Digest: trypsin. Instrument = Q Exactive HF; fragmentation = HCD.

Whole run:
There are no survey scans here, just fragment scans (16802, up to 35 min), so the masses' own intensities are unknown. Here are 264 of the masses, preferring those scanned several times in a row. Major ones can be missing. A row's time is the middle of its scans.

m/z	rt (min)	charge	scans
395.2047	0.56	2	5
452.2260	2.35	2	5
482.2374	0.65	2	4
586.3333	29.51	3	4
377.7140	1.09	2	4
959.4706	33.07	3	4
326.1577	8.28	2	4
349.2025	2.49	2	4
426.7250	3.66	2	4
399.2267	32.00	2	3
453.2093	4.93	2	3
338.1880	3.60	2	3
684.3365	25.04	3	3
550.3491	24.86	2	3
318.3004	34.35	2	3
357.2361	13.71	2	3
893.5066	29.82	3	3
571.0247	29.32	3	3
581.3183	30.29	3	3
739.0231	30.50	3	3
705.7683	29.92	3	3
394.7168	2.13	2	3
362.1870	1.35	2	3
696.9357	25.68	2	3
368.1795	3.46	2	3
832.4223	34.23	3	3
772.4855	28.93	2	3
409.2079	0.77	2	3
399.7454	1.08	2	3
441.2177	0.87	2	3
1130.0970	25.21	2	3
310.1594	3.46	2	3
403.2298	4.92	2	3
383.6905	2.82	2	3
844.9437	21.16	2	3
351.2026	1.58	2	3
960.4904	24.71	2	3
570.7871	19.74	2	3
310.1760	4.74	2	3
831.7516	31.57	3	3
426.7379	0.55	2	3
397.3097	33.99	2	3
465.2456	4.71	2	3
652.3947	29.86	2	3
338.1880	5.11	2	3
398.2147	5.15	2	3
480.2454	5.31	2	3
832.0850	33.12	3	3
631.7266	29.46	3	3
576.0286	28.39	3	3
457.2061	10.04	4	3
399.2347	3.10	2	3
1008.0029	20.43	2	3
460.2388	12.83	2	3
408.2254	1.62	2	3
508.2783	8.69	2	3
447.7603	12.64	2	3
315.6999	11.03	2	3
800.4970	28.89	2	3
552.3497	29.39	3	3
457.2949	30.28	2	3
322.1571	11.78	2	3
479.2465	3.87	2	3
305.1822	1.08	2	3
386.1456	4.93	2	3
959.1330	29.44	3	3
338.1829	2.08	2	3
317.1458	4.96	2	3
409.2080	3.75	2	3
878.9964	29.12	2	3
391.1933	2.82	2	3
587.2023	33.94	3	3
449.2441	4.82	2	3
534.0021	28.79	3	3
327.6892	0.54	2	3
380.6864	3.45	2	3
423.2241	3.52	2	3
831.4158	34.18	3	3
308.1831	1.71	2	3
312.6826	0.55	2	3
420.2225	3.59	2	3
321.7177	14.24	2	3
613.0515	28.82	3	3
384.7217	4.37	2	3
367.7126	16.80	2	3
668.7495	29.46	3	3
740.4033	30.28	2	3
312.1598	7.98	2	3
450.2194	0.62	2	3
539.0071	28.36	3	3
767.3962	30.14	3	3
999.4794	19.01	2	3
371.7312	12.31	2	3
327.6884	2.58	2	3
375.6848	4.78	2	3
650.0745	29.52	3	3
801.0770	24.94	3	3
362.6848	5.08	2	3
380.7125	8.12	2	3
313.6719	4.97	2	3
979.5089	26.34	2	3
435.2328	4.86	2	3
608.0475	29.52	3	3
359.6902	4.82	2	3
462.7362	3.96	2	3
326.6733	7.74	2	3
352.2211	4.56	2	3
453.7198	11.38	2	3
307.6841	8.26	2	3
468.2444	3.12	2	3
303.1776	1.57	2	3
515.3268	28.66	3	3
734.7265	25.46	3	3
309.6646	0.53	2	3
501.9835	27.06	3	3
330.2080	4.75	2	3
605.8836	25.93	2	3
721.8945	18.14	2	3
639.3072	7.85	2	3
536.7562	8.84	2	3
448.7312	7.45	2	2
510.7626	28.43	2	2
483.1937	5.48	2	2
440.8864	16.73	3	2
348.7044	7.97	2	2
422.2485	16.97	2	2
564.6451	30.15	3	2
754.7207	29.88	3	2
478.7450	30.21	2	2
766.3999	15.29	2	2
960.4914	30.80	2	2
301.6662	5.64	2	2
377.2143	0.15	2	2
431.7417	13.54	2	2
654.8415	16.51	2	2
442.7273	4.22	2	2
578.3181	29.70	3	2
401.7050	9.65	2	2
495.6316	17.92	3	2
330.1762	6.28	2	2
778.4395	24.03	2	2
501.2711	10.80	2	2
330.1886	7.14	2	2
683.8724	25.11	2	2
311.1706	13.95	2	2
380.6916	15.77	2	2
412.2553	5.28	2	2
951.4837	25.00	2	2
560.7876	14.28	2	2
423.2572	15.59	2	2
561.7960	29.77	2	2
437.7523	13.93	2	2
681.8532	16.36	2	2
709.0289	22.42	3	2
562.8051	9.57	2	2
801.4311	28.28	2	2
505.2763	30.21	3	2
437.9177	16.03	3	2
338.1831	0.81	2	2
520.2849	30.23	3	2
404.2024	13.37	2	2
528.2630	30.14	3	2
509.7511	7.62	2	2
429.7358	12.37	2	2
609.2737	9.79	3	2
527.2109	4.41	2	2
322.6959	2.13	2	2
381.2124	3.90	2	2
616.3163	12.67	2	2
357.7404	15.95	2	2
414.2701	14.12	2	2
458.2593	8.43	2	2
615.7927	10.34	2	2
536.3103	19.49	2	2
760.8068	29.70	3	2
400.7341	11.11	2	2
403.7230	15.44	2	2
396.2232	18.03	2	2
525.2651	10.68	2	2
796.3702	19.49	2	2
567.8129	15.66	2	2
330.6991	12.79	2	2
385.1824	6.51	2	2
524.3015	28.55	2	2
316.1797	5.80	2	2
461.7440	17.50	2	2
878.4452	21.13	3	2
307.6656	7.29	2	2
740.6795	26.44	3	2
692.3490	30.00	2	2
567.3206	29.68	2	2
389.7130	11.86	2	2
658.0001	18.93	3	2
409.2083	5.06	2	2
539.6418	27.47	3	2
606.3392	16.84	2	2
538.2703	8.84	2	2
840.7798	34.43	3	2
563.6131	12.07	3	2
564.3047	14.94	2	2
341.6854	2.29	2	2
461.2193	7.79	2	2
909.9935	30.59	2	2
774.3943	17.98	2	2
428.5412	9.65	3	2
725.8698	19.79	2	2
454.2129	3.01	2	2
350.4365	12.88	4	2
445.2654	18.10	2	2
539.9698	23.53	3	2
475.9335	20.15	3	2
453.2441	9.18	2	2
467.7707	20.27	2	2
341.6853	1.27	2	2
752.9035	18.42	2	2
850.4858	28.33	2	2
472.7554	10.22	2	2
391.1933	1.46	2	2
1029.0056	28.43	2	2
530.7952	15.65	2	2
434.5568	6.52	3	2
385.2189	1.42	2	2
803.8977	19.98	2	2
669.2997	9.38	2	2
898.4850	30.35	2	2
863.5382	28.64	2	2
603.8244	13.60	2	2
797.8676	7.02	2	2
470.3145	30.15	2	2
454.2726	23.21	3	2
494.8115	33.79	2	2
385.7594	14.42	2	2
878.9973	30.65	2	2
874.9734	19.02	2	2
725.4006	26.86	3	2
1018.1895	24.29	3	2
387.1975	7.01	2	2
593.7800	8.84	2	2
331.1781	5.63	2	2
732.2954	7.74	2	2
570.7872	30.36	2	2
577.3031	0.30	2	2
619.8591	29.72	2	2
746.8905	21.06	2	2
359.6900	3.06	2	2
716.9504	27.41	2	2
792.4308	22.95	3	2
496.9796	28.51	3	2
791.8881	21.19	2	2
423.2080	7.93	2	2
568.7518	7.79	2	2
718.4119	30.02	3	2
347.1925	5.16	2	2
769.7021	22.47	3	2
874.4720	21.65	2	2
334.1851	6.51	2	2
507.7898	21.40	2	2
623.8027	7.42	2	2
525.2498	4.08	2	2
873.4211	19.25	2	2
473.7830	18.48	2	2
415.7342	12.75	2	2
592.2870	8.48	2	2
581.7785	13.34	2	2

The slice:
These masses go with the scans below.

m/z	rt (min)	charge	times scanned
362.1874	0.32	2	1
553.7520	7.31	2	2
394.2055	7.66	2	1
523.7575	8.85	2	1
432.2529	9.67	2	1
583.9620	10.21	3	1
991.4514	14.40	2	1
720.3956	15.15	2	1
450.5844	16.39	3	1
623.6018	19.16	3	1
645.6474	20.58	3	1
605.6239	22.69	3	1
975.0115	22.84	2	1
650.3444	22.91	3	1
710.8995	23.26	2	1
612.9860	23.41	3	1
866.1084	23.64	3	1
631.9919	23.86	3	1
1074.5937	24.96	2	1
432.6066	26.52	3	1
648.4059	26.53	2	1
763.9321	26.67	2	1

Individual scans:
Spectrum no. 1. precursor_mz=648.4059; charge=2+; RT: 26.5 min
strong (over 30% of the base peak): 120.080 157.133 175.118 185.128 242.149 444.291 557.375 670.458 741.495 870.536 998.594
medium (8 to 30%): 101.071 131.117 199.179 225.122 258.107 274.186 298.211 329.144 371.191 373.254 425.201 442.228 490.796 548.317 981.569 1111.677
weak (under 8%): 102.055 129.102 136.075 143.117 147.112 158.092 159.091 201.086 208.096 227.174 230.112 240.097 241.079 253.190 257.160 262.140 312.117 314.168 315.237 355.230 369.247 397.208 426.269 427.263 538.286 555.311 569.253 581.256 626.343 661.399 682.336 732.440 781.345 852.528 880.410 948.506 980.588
Identified fragments: 175.118 y1, 274.186 y2, 373.254 y3, 444.291 y4, 557.375 y5, 670.458 y6, 741.495 y7, 870.536 y8, 998.594 y9, 1111.677 y10, 185.128 b2, 298.211 b3, 426.269 b4, 555.311 b5, 626.343 b6, 158.092 y1-17, 257.160 y2-17, 427.263 y4-17, 980.588 y9-18, 981.569 y9-17, 490.796 y9-18^2, 538.286 b5-17, 157.133 a2, 199.179 internal LL-28, 201.086 internal EA, 227.174 internal LL, 230.112 internal QE-28, 240.097 internal QE-18, 242.149 internal LQ, 258.107 internal QE, 314.168 internal EAL, 329.144 internal QEA, 355.230 internal LLQ, 369.247 internal ALLA, 371.191 internal LQE, 442.228 internal LQEA, 101.071 Imm-Q, 102.055 Imm-E
Top candidate: ALLQEALLAVVR
Reliability: almost certain, 99%

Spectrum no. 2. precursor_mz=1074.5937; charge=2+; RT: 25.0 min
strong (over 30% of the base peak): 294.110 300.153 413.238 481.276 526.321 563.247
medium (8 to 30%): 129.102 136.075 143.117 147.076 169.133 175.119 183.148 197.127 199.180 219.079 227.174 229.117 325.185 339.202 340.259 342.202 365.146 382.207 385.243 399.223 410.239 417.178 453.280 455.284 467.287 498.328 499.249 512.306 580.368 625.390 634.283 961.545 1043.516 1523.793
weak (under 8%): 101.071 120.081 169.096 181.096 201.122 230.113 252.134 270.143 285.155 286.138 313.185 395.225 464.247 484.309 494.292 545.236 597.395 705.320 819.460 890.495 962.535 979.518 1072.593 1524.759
Identified fragments: 147.076 y1, 294.110 y2, 365.146 y3, 563.247 y5, 634.283 y6, 705.320 y7, 1043.516 y10, 1523.793 y15, 300.153 b3, 413.238 b4, 526.321 b5, 625.390 b6, 230.113 y2-64, 499.249 y5-64, 545.236 y5-18, 979.518 y10-64, 395.225 b4-18, 385.243 a4, 498.328 a5, 597.395 a6, 169.096 internal AP, 169.133 internal VP-28, 197.127 internal VP, 199.180 internal LL-28, 201.122 internal DL-28, 219.079 internal AM(ox), 227.174 internal LL, 229.117 internal DL, 252.134 internal APT-18, 270.143 internal APT, 285.155 internal VQG, 313.185 internal IQA, 325.185 internal PVQ, 339.202 internal PIQ, 340.259 internal LLL, 342.202 internal DLL, 382.207 internal PVQG, 410.239 internal PIQA, 417.178 internal PTAM(ox), 455.284 internal DLLL, 481.276 internal PVQGV, 101.071 Imm-Q
Top candidate: ADLLLVPVQGVPIQAAPTAM(ox)Q
Reliability: highly likely, 90%

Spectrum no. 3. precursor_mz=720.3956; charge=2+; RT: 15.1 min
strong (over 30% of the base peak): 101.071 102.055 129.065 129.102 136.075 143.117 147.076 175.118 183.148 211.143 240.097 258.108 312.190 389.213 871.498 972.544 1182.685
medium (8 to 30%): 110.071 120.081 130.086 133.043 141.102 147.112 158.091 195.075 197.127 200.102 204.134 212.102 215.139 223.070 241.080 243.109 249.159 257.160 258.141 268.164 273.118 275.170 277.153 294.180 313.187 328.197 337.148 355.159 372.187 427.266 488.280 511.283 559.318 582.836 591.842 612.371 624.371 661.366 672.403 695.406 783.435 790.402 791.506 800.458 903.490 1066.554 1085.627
Identified fragments: 147.112 y1, 275.170 y2, 389.213 y3, 488.280 y4, 559.318 y5, 672.403 y6, 800.458 y7, 871.498 y8, 972.544 y9, 1085.627 y10, 1182.685 y11, 591.842 y11^2, 258.108 b2, 355.159 b3, 129.102 y1-18, 130.086 y1-17, 257.160 y2-18, 258.141 y2-17, 372.187 y3-17, 783.435 y7-17, 582.836 y11-18^2, 240.097 b2-18, 241.080 b2-17, 337.148 b3-18, 102.055 a1, 294.180 internal PLT-18, 312.190 internal PLT, 313.187 internal AQL, 511.283 internal PLTAQ, 624.371 internal PLTAQL, 101.071 Imm-Q
Top candidate: EQPLTAQLAVNQK
Reliability: almost certain, 99%

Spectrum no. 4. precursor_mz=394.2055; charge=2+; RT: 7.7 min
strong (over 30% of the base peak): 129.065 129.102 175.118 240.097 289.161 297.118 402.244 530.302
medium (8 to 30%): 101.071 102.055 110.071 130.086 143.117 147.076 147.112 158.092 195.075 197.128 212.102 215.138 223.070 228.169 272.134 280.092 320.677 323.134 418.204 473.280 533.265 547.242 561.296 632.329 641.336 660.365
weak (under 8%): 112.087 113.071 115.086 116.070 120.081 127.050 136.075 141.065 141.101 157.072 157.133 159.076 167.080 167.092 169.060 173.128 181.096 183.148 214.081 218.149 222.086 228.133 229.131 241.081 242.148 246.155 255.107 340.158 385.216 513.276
Identified fragments: -
Top candidate: not identified

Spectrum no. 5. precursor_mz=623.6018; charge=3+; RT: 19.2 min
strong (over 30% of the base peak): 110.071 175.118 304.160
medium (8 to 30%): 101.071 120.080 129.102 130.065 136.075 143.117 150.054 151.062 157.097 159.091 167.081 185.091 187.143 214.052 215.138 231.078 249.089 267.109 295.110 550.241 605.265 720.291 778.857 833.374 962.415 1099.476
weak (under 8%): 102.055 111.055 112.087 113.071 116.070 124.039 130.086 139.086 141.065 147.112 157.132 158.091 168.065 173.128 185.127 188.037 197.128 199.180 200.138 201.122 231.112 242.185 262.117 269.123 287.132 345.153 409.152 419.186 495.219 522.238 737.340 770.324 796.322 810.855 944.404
Identified fragments: 175.118 y1, 304.160 y2, 419.186 y3, 605.265 y4, 720.291 y5, 833.374 y6, 962.415 y7, 1099.476 y8, 550.241 y8^2, 737.340 y11^2, 810.855 y12^2, 249.089 b2, 770.324 b6, 158.091 y1-17, 287.132 y2-17, 944.404 y7-18, 778.857 y12-64^2, 185.091 b2-64, 231.078 b2-18, 262.117 internal FN, 267.109 internal HE, 295.110 internal M(ox)F, 409.152 internal M(ox)FN, 495.219 internal HELD, 522.238 internal M(ox)FNI, 102.055 Imm-E, 110.071 Imm-H, 112.087 Imm-R-17, 120.080 Imm-F, 159.091 Imm-W
Top candidate: TM(ox)M(ox)FNIHELDWDER
Reliability: almost certain, 99%

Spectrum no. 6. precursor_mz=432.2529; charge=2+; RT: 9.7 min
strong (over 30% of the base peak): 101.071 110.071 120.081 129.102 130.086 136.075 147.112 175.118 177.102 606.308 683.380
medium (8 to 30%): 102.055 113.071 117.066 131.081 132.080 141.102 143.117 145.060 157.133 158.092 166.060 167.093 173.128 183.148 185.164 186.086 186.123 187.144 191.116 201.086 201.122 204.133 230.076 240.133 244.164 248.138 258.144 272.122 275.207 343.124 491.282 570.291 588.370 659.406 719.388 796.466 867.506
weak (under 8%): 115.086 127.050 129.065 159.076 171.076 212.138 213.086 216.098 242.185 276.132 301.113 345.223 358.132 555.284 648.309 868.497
Identified fragments: 147.112 y1, 275.207 y2, 588.370 y5, 659.406 y6, 276.132 b2, 129.102 y1-18, 130.086 y1-17, 177.102 a1, 248.138 a2, 272.122 internal AEA, 102.055 Imm-E, 120.081 Imm-F
Top candidate: (cam)-FAEAIKK
Reliability: about even, 55%

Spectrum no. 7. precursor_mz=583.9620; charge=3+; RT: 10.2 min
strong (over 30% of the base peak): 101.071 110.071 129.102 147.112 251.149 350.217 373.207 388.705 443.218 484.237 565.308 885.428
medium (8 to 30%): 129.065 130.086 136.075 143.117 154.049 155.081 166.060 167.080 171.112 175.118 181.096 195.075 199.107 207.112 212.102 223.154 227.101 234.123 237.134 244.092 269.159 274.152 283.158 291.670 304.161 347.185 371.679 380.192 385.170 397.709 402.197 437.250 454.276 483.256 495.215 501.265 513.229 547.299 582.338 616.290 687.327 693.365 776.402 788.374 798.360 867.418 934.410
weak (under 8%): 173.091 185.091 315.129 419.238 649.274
Identified fragments: 147.112 y1, 373.207 y3, 501.265 y4, 616.290 y5, 687.327 y6, 788.374 y7, 885.428 y8, 443.218 y8^2, 251.149 b2, 350.217 b3, 437.250 b4, 565.308 b5, 283.158 b5^2, 693.365 b6, 347.185 b6^2, 397.709 b7^2, 129.102 y1-18, 130.086 y1-17, 483.256 y4-18, 484.237 y4-17, 867.418 y8-18, 419.238 b4-18, 547.299 b5-18, 274.152 b5-18^2, 776.402 b7-18, 388.705 b7-18^2, 223.154 a2, 155.081 internal TA-18, 171.112 internal PT-28, 173.091 internal TA, 181.096 internal PT-18, 199.107 internal PT, 227.101 internal PE, 237.134 internal HV, 244.092 internal DQ, 315.129 internal ADQ, 385.170 internal PTAD, 513.229 internal PTADQ, 101.071 Imm-Q, 110.071 Imm-H
Top candidate: LHVSQQTAPTADQPEK
Reliability: almost certain, 99%

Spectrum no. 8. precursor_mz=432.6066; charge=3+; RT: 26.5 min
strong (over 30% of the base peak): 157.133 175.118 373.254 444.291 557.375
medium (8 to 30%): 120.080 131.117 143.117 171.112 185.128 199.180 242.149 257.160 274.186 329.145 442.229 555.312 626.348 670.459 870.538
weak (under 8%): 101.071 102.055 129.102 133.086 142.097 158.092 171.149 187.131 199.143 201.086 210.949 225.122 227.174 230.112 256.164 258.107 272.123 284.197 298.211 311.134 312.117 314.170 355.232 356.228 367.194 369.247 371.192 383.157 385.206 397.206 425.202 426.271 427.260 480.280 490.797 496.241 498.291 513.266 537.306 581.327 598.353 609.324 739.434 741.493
The same neutral mass as scan 1, at another charge and at about the same time. Recurring here: that scan's y1, y2, y3, y4, y5, y6, y7 and y8.
Identified fragments: 175.118 y1, 274.186 y2, 373.254 y3, 187.131 y3^2, 444.291 y4, 557.375 y5, 670.459 y6, 741.493 y7, 870.538 y8, 185.128 b2, 298.211 b3, 426.271 b4, 555.312 b5, 626.348 b6, 739.434 b7, 158.092 y1-17, 257.160 y2-17, 356.228 y3-17, 427.260 y4-17, 490.797 y9-18^2, 537.306 b5-18, 609.324 b6-17, 157.133 a2, 598.353 a6, 143.117 internal AV-28, 171.112 internal AV, 171.149 internal VV-28, 199.143 internal VV, 199.180 internal LL-28, 201.086 internal EA, 227.174 internal LL, 230.112 internal QE-28, 242.149 internal LQ, 258.107 internal QE, 284.197 internal LAV, 311.134 internal QEA-18, 314.170 internal EAL, 329.145 internal QEA, 355.232 internal LLQ, 369.247 internal ALLA, 371.192 internal LQE, 442.229 internal LQEA, 101.071 Imm-Q, 102.055 Imm-E
Top candidate: ALLQEALLAVVR
Reliability: almost certain, 99%

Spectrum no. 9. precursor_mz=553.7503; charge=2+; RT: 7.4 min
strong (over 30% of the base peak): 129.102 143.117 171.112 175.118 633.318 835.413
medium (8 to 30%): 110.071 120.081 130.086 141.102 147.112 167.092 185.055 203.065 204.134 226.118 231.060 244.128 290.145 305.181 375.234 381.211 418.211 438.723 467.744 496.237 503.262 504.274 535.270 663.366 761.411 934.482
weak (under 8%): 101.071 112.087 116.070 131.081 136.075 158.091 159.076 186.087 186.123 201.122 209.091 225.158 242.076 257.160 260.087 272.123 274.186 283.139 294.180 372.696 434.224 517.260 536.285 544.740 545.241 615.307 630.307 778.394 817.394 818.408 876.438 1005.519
Identified fragments: 175.118 y1, 274.186 y2, 375.234 y3, 504.274 y4, 633.318 y5, 761.411 y6, 381.211 y6^2, 876.438 y7, 438.723 y7^2, 496.237 y8^2, 231.060 b2, 158.091 y1-17, 257.160 y2-17, 244.128 y4-17^2, 615.307 y5-18, 372.696 y6-17^2, 203.065 a2, 544.740 precursor-18^2, 545.241 precursor-17^2, 112.087 Imm-R-17
Top candidate: DDDKEETVR
Reliability: almost certain, 99%
Likely interfering peptide: VAVGDKTETGK (2+, m/z 552.80): 147.112 y1, 171.112 b2, 204.134 y2, 305.181 y3, 434.224 y4, 535.270 y5, 663.366 y6, 778.394 y7, 835.413 y8, 934.482 y9, 1005.519 y10

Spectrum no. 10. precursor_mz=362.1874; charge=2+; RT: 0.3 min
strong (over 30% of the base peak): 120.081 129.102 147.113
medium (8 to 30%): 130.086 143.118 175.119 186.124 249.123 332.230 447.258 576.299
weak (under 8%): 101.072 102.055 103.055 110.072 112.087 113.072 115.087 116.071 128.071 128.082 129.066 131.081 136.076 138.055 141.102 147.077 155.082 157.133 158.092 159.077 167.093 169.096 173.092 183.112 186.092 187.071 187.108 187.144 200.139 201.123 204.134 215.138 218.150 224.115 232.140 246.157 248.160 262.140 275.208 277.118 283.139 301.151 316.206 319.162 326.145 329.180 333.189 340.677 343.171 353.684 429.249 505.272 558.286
Identified fragments: -
Top candidate: unidentified

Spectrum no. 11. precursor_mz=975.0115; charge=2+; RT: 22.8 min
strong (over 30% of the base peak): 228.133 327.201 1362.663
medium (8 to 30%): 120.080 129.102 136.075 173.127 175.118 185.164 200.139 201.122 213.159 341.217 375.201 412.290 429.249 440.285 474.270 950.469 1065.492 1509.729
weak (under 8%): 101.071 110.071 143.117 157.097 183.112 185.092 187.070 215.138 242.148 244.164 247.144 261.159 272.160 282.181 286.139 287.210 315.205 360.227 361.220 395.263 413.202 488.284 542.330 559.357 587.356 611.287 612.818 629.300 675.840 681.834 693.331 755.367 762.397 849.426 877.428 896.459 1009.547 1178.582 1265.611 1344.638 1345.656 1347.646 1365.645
Identified fragments: 175.118 y1, 361.220 y3, 693.331 y6, 849.426 y8, 950.469 y9, 1065.492 y10, 1178.582 y11, 1265.611 y12, 1362.663 y13, 681.834 y13^2, 1509.729 y14, 755.367 y14^2, 213.159 b2, 327.201 b3, 440.285 b4, 587.356 b5, 1344.638 y13-18, 185.164 a2, 412.290 a4, 559.357 a5, 129.102 internal GV-28, 157.097 internal GV, 173.127 internal SI-28, 183.112 internal SI-18, 185.092 internal PS, 200.139 internal LN-28, 201.122 internal SI, 228.133 internal LN, 261.159 internal IF, 341.217 internal LNI, 375.201 internal NIF, 413.202 internal PSID, 488.284 internal LNIF, 120.080 Imm-F
Top candidate: VLNIFPSIDTGVC(cam)ATSVR
Reliability: almost certain, 99%

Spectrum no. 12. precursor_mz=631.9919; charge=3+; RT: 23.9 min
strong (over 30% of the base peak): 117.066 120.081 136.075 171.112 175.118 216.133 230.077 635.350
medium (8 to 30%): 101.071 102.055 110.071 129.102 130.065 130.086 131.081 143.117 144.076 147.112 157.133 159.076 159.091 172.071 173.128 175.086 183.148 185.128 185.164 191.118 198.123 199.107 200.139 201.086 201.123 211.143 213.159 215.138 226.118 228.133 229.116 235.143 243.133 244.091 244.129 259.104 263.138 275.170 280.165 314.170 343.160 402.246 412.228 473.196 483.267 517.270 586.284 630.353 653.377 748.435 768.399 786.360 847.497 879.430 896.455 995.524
Identified fragments: 147.112 y1, 275.170 y3, 412.228 y4, 483.267 y5, 653.377 y7, 768.399 y8, 896.455 y9, 995.524 y10, 244.129 b2, 473.196 b4, 586.284 b5, 786.360 b7, 129.102 y1-18, 130.086 y1-17, 200.139 y2-18, 201.123 y2-17, 879.430 y9-17, 226.118 b2-18, 117.066 a1, 216.133 a2, 314.170 internal IEA, 343.160 internal DNI, 101.071 Imm-Q, 102.055 Imm-E, 110.071 Imm-H
Top candidate: (cam)-SVDNIEALVQDAVAHGAK
Reliability: more likely than not, 75%

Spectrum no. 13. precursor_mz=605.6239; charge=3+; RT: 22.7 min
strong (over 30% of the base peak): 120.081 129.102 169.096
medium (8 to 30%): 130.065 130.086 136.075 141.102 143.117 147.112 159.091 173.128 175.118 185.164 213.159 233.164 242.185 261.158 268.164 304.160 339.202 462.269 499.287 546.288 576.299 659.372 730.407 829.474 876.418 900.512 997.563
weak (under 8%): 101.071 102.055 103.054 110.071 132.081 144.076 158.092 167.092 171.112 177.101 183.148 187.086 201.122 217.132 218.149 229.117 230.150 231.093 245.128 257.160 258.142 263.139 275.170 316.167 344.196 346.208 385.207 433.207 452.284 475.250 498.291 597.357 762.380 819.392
Identified fragments: 147.112 y1, 275.170 y2, 346.208 y3, 475.250 y4, 762.380 y6, 819.392 y7, 876.418 y8, 261.158 b2, 576.299 b5, 129.102 y1-18, 130.086 y1-17, 257.160 y2-18, 258.142 y2-17, 344.196 b3-18, 233.164 a2, 101.071 Imm-Q, 102.055 Imm-E, 120.081 Imm-F, 159.091 Imm-W
Top candidate: LFTVDDTFGGWTEAQK
Reliability: almost certain, 99%
Likely interfering peptide: VLPAVAILEER (2+, m/z 605.36): 175.118 y1, 213.159 b2, 304.160 y2, 546.288 y4, 659.372 y5, 730.407 y6, 829.474 y7, 900.512 y8, 997.563 y9

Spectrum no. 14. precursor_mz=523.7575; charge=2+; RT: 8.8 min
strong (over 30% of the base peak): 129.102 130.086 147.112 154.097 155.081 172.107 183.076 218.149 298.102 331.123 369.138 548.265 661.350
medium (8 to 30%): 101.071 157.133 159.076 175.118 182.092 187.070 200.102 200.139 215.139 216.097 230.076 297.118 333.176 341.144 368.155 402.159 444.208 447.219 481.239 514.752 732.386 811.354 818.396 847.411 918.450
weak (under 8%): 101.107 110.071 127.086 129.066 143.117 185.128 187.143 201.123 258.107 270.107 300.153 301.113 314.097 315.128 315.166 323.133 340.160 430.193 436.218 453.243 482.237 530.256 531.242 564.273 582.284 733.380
Identified fragments: 147.112 y1, 218.149 y2, 333.176 y3, 447.219 y4, 548.265 y5, 661.350 y6, 732.386 y7, 847.411 y8, 918.450 y9, 200.102 b2, 315.128 b3, 129.102 y1-18, 130.086 y1-17, 200.139 y2-18, 201.123 y2-17, 315.166 y3-18, 430.193 y4-17, 530.256 y5-18, 531.242 y5-17, 182.092 b2-18, 183.076 b2-17, 297.118 b3-18, 298.102 b3-17, 368.155 b4-18, 369.138 b4-17, 481.239 b5-18, 582.284 b6-18, 811.354 b8-18, 101.071 a1, 172.107 a2, 514.752 precursor-18^2, 157.133 internal AI-28, 159.076 internal AD-28, 185.128 internal AI, 187.070 internal AD, 187.143 internal IT-28, 215.139 internal IT, 216.097 internal TN, 230.076 internal ND, 258.107 internal ADA, 300.153 internal DAI, 301.113 internal NDA, 331.123 internal TND, 402.159 internal TNDA, 444.208 internal ITND, 101.107 Imm-K
Top candidate: QADAITNDAK
Reliability: almost certain, 99%

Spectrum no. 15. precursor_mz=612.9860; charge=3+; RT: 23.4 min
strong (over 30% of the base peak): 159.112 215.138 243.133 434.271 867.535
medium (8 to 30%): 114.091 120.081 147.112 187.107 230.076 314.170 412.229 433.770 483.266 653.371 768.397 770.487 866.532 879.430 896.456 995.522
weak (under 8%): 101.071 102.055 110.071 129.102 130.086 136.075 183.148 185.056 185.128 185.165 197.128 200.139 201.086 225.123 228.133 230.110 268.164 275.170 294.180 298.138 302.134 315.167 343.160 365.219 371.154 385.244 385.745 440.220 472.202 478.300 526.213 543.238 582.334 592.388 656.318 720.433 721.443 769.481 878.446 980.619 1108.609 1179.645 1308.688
Identified fragments: 147.112 y1, 275.170 y3, 412.229 y4, 483.266 y5, 582.334 y6, 653.371 y7, 768.397 y8, 896.456 y9, 995.522 y10, 1108.609 y11, 1179.645 y12, 1308.688 y13, 187.107 b2, 302.134 b3, 129.102 y1-18, 130.086 y1-17, 200.139 y2-18, 878.446 y9-18, 879.430 y9-17, 440.220 y9-17^2, 159.112 a2, 185.128 internal AL, 201.086 internal EA, 215.138 internal IE-28, 225.123 internal IE-18, 228.133 internal NI, 230.076 internal DN, 243.133 internal IE, 314.170 internal IEA, 343.160 internal DNI, 472.202 internal DNIE, 101.071 Imm-Q, 102.055 Imm-E, 110.071 Imm-H
Top candidate: SVDNIEALVQDAVAHGAK
Reliability: almost certain, 99%

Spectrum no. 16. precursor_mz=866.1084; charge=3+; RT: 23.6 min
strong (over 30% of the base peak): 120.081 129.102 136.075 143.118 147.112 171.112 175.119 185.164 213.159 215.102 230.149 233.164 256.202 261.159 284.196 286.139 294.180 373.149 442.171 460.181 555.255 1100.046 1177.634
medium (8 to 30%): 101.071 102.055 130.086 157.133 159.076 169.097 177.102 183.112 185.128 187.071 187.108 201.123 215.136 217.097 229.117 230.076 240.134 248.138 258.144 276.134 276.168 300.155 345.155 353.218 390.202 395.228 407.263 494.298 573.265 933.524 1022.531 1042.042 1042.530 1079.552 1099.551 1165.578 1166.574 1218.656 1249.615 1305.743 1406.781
Identified fragments: 175.119 y1, 933.524 y8, 1177.634 y10, 1305.743 y11, 1406.781 y12, 1042.042 y19^2, 1099.551 y20^2, 215.102 b2, 286.139 b3, 187.108 a2, 258.144 a3, 230.076 internal DGG, 300.155 internal DAL, 390.202 internal EFL, 101.071 Imm-Q, 102.055 Imm-E, 120.081 Imm-F, 136.075 Imm-Y, 1100.046 y20^2 isotope
Top candidate: VDALDGGANDYVTKPFGIQEFLAR
Reliability: highly likely, 90%

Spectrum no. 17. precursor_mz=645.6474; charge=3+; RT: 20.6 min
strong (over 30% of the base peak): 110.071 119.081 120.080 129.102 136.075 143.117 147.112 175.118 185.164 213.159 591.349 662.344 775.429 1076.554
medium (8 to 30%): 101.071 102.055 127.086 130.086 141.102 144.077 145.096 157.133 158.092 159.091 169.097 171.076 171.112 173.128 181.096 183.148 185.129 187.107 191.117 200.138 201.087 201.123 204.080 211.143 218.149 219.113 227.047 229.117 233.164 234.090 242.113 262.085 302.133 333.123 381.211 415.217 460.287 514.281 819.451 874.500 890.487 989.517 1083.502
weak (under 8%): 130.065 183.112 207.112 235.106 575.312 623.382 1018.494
Identified fragments: 147.112 y1, 218.149 y2, 381.211 y3, 591.349 y5, 819.451 y7, 890.487 y8, 514.281 y9^2, 262.085 b2, 333.123 b3, 129.102 y1-18, 130.086 y1-17, 200.138 y2-18, 201.123 y2-17, 234.090 a2, 102.055 Imm-E, 110.071 Imm-H, 120.080 Imm-F, 136.075 Imm-Y
Top candidate: TC(cam)AFIDAEHALDPIYAK
Reliability: almost certain, 99%

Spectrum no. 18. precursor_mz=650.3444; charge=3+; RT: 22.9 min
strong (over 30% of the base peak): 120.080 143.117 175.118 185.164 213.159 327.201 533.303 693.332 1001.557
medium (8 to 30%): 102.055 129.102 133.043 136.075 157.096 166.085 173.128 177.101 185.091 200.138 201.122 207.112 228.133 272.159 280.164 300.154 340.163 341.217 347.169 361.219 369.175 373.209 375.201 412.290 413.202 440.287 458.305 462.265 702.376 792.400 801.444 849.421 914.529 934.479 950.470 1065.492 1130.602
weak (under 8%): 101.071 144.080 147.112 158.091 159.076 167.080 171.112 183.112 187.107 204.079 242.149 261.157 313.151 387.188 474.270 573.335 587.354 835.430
The same neutral mass as scan 11, at another charge and at about the same time. The peaks in common include scan 11's b4, b5, y1, y3, y6, y8, y9 and y10.
Identified fragments: 175.118 y1, 361.219 y3, 462.265 y4, 533.303 y5, 693.332 y6, 347.169 y6^2, 792.400 y7, 849.421 y8, 950.470 y9, 1065.492 y10, 213.159 b2, 327.201 b3, 440.287 b4, 587.354 b5, 158.091 y1-17, 185.164 a2, 412.290 a4, 129.102 internal GV-28, 157.096 internal GV, 159.076 internal TG, 167.080 internal PS-18, 173.128 internal SI-28, 183.112 internal SI-18, 185.091 internal PS, 187.107 internal SV, 200.138 internal LN-28, 201.122 internal SI, 228.133 internal LN, 261.157 internal IF, 341.217 internal LNI, 375.201 internal NIF, 387.188 internal IDTG, 413.202 internal PSID, 120.080 Imm-F, 133.043 Imm-C(cam)
Top candidate: VLNIFPSIDTGVC(cam)ATSVR
Reliability: almost certain, 99%

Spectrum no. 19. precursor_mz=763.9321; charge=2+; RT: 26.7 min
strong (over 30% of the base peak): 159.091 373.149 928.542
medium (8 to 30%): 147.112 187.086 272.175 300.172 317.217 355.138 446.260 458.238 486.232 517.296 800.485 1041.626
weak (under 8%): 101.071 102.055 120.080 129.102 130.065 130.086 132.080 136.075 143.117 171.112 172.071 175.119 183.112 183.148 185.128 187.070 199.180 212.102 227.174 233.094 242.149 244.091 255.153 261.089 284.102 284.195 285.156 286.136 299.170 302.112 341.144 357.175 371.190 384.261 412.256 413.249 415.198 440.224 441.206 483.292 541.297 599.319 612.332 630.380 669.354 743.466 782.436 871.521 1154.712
Identified fragments: 147.112 y1, 317.217 y3, 446.260 y4, 517.296 y5, 630.380 y6, 743.466 y7, 800.485 y8, 871.521 y9, 928.542 y10, 1041.626 y11, 1154.712 y12, 187.070 b2, 373.149 b3, 486.232 b4, 599.319 b5, 129.102 y1-18, 130.086 y1-17, 355.138 b3-18, 458.238 a4, 143.117 internal IG-28, 171.112 internal IG, 185.128 internal LA, 199.180 internal LI-28, 227.174 internal LI, 242.149 internal IGA, 272.175 internal WL-28, 284.195 internal LIG, 299.170 internal IGAG, 300.172 internal WL, 302.112 internal DW, 371.190 internal LAEG, 415.198 internal DWL, 102.055 Imm-E, 159.091 Imm-W
Top candidate: ADWLIGAGLLAEGIK
Reliability: almost certain, 99%

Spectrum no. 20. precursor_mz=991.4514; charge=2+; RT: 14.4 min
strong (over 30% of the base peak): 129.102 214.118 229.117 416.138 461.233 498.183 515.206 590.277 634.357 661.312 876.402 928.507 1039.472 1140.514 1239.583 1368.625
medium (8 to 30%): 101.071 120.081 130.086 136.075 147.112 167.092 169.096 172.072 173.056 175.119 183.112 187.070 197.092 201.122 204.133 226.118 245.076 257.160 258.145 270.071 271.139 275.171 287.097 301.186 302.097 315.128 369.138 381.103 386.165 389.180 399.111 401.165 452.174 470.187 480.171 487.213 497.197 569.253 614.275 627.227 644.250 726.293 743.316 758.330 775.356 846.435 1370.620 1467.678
Identified fragments: 147.112 y1, 275.171 y2, 461.233 y4, 590.277 y5, 661.312 y6, 775.356 y7, 876.402 y8, 1039.472 y9, 1140.514 y10, 1239.583 y11, 1368.625 y12, 1467.678 y13, 214.118 b2, 271.139 b3, 386.165 b4, 515.206 b5, 614.275 b6, 743.316 b7, 129.102 y1-18, 130.086 y1-17, 257.160 y2-18, 258.145 y2-17, 758.330 y7-17, 197.092 b2-17, 369.138 b4-17, 497.197 b5-18, 498.183 b5-17, 726.293 b7-17, 487.213 a5, 172.072 internal NG, 173.056 internal GN(deam), 183.112 internal VT-18, 187.070 internal EG, 201.122 internal VT, 229.117 internal EV, 245.076 internal N(deam)E, 287.097 internal NGN(deam), 302.097 internal GN(deam)E, 315.128 internal NAE, 401.165 internal GN(deam)EV, 416.138 internal NGN(deam)E, 101.071 Imm-Q, 136.075 Imm-Y
Top candidate: VNGN(deam)EVEVTYTNAEGEQK
Reliability: highly likely, 95%

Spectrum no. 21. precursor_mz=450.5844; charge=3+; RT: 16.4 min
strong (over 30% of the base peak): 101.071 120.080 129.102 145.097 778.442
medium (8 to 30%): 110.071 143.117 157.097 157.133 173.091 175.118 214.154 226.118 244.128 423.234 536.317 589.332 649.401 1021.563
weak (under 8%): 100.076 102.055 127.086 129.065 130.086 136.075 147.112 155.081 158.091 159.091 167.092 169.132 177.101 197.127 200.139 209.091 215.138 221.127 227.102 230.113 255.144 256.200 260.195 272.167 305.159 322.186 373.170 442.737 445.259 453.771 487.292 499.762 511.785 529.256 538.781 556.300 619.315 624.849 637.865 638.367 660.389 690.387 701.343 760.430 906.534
Identified fragments: 175.118 y1, 322.186 y2, 423.234 y3, 536.317 y4, 649.401 y5, 778.442 y6, 906.534 y7, 453.771 y7^2, 1021.563 y8, 589.332 y10^2, 624.849 y11^2, 173.091 b2, 230.113 b3, 701.343 b7, 158.091 y1-17, 305.159 y2-17, 760.430 y6-18, 445.259 y7-17^2, 155.081 b2-18, 145.097 a2, 101.071 internal AG-28, 129.065 internal AG, 129.102 internal GV-28, 157.097 internal GV, 197.127 internal LT-18, 215.138 internal LT, 244.128 internal DK, 373.170 internal DKE, 102.055 Imm-E, 120.080 Imm-F
Top candidate: TAGVDKEILTFR
Reliability: almost certain, 99%

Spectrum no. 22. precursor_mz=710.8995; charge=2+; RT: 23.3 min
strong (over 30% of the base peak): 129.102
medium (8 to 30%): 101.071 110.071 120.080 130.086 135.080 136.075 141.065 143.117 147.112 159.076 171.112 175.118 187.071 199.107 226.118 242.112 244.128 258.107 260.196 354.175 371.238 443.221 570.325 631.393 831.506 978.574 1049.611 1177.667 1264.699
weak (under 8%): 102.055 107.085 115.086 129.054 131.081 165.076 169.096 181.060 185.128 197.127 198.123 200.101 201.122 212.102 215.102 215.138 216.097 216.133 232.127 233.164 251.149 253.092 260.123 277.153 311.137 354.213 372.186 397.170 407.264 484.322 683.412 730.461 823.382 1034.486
Identified fragments: 175.118 y1, 371.238 y3, 484.322 y4, 631.393 y5, 730.461 y6, 831.506 y7, 978.574 y8, 1049.611 y9, 1177.667 y10, 1264.699 y11, 244.128 b2, 372.186 b3, 443.221 b4, 354.213 y3-17, 226.118 b2-18, 354.175 b3-18, 129.102 a1, 216.133 a2, 197.127 internal PV, 200.101 internal QA, 201.122 internal TV, 216.097 internal SQ, 101.071 Imm-Q, 120.080 Imm-F
Top candidate: (cam)-VSQAFTVFLPVR
Reliability: highly likely, 85%

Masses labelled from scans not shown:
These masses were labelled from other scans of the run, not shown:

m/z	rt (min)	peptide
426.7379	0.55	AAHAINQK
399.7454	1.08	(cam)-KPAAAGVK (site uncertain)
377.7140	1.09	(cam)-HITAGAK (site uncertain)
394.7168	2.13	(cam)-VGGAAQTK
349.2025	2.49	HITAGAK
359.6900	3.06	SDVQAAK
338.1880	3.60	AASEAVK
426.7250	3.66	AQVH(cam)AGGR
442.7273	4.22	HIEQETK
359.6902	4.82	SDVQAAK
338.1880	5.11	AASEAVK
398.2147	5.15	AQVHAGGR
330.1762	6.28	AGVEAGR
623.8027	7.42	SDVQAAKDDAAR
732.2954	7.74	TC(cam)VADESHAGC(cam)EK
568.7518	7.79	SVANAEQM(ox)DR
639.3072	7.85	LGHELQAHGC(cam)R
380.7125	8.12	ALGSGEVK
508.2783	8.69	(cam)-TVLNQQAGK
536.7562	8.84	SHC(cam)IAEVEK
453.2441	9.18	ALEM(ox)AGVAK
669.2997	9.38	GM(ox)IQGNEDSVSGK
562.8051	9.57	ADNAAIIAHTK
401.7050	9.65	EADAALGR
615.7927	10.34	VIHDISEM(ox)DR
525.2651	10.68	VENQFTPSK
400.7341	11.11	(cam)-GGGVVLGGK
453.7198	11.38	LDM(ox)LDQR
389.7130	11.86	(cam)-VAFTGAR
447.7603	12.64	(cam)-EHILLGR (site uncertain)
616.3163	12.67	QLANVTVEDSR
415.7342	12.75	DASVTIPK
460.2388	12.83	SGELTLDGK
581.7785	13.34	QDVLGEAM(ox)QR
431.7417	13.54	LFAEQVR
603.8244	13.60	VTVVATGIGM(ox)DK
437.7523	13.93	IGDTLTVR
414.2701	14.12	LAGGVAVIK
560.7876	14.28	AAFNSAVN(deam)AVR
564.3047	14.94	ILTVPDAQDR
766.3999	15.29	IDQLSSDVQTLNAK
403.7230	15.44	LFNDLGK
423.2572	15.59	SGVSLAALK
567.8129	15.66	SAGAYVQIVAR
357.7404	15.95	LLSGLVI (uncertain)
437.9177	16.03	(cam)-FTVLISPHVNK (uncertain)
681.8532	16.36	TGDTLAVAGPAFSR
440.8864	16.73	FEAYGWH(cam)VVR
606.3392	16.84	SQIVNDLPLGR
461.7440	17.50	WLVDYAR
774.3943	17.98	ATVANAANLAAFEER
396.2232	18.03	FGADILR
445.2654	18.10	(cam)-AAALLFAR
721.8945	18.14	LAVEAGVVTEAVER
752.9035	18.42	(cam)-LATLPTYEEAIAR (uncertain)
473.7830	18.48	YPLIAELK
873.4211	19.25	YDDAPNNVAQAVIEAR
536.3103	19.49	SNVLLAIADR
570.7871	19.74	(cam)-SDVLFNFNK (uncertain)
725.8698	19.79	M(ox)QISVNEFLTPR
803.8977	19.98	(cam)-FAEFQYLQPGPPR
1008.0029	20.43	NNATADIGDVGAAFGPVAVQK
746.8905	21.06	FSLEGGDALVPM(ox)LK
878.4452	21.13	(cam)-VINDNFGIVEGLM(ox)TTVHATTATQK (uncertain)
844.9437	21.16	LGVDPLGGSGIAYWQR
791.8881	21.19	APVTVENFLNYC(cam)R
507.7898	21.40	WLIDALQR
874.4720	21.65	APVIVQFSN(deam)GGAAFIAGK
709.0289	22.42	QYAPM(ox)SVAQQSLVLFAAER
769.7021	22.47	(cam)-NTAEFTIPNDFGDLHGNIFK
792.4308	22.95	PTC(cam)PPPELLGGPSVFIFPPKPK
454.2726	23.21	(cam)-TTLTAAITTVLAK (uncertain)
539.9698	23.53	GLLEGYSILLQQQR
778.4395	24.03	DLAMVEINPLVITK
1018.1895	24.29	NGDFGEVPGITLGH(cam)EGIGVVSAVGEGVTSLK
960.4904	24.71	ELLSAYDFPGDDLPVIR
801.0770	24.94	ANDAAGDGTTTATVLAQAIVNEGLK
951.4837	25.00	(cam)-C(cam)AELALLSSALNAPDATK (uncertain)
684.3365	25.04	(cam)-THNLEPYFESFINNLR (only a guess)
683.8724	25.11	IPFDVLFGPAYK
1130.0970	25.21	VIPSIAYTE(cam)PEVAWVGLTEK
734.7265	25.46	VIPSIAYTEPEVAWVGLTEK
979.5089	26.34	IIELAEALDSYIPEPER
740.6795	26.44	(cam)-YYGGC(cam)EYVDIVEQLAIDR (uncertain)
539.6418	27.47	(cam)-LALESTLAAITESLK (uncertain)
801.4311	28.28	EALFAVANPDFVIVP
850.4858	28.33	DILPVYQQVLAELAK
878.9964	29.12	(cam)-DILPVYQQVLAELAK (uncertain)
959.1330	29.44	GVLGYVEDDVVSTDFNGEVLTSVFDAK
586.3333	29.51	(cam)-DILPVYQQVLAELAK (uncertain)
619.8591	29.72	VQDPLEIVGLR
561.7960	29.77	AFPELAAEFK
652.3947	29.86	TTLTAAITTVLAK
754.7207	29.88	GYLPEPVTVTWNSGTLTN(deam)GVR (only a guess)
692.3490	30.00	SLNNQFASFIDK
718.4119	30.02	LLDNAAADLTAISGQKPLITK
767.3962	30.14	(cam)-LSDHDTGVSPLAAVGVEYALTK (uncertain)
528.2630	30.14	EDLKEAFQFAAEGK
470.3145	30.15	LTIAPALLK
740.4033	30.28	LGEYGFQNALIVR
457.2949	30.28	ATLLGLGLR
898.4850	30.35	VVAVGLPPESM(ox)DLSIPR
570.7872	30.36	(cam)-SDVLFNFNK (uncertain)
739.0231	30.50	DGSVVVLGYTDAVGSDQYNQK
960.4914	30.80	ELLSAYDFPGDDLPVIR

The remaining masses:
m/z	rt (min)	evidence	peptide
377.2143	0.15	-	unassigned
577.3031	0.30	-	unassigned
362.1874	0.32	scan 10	unassigned
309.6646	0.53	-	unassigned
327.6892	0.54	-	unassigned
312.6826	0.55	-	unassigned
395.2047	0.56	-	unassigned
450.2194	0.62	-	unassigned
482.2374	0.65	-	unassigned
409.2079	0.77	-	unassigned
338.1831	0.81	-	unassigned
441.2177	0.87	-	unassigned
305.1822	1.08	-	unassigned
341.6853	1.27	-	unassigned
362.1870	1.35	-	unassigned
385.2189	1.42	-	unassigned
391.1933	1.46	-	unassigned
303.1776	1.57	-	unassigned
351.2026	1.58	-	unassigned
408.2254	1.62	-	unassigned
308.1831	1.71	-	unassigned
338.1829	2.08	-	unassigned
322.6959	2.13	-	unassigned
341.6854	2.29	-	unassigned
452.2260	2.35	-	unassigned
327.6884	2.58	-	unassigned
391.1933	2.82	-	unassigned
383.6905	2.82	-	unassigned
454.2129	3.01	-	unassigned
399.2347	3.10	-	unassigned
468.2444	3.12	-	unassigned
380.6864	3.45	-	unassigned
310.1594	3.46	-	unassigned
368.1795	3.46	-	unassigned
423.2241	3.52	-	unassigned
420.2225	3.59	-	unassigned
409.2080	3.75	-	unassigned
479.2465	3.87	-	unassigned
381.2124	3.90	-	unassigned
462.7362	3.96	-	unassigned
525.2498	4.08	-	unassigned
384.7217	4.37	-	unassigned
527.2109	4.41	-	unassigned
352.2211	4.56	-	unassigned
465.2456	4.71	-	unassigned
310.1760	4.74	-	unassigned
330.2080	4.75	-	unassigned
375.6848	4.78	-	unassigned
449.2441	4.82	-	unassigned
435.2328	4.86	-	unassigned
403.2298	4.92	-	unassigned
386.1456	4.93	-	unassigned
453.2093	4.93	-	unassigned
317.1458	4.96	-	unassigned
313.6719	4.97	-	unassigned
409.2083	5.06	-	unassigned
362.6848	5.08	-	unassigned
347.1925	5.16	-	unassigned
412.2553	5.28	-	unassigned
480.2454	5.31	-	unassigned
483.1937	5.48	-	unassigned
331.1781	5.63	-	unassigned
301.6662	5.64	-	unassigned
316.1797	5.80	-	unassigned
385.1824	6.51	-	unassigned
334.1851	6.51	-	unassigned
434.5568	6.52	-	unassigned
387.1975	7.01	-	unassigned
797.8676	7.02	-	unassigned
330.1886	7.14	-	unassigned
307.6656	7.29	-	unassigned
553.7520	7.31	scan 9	DDDKEETVR
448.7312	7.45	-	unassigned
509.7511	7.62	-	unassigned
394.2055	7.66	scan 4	unassigned
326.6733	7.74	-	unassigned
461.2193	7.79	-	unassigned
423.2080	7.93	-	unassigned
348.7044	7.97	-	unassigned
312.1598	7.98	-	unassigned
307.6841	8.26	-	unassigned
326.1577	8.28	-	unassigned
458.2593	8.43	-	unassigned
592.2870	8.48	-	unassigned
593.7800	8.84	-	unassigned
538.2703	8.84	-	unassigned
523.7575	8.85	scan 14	QADAITNDAK
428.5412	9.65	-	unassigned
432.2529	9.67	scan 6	(cam)-FAEAIKK (uncertain)
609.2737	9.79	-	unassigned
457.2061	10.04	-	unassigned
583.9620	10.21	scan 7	LHVSQQTAPTADQPEK
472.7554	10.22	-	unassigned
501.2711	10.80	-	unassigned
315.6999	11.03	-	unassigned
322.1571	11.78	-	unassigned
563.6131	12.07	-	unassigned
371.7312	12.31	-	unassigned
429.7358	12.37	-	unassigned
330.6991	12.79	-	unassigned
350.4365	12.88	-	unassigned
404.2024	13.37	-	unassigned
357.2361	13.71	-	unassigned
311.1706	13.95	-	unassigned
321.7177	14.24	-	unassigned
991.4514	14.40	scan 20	VNGN(deam)EVEVTYTNAEGEQK
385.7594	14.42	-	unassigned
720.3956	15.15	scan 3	EQPLTAQLAVNQK
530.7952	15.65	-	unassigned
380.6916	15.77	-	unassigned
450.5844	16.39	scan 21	TAGVDKEILTFR
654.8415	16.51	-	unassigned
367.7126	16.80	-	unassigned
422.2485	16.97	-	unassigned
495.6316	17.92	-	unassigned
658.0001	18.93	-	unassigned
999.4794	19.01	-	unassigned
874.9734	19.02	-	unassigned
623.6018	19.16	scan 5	TM(ox)M(ox)FNIHELDWDER
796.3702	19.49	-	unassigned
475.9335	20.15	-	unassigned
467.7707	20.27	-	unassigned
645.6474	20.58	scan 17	TC(cam)AFIDAEHALDPIYAK
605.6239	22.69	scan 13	LFTVDDTFGGWTEAQK
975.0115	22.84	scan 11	VLNIFPSIDTGVC(cam)ATSVR
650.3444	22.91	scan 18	VLNIFPSIDTGVC(cam)ATSVR
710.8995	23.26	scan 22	(cam)-VSQAFTVFLPVR
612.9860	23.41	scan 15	SVDNIEALVQDAVAHGAK
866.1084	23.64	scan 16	VDALDGGANDYVTKPFGIQEFLAR
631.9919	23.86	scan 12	(cam)-SVDNIEALVQDAVAHGAK (uncertain)
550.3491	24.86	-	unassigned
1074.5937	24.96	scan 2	ADLLLVPVQGVPIQAAPTAM(ox)Q
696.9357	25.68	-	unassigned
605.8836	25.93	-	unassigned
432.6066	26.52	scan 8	ALLQEALLAVVR
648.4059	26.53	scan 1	ALLQEALLAVVR
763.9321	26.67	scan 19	ADWLIGAGLLAEGIK
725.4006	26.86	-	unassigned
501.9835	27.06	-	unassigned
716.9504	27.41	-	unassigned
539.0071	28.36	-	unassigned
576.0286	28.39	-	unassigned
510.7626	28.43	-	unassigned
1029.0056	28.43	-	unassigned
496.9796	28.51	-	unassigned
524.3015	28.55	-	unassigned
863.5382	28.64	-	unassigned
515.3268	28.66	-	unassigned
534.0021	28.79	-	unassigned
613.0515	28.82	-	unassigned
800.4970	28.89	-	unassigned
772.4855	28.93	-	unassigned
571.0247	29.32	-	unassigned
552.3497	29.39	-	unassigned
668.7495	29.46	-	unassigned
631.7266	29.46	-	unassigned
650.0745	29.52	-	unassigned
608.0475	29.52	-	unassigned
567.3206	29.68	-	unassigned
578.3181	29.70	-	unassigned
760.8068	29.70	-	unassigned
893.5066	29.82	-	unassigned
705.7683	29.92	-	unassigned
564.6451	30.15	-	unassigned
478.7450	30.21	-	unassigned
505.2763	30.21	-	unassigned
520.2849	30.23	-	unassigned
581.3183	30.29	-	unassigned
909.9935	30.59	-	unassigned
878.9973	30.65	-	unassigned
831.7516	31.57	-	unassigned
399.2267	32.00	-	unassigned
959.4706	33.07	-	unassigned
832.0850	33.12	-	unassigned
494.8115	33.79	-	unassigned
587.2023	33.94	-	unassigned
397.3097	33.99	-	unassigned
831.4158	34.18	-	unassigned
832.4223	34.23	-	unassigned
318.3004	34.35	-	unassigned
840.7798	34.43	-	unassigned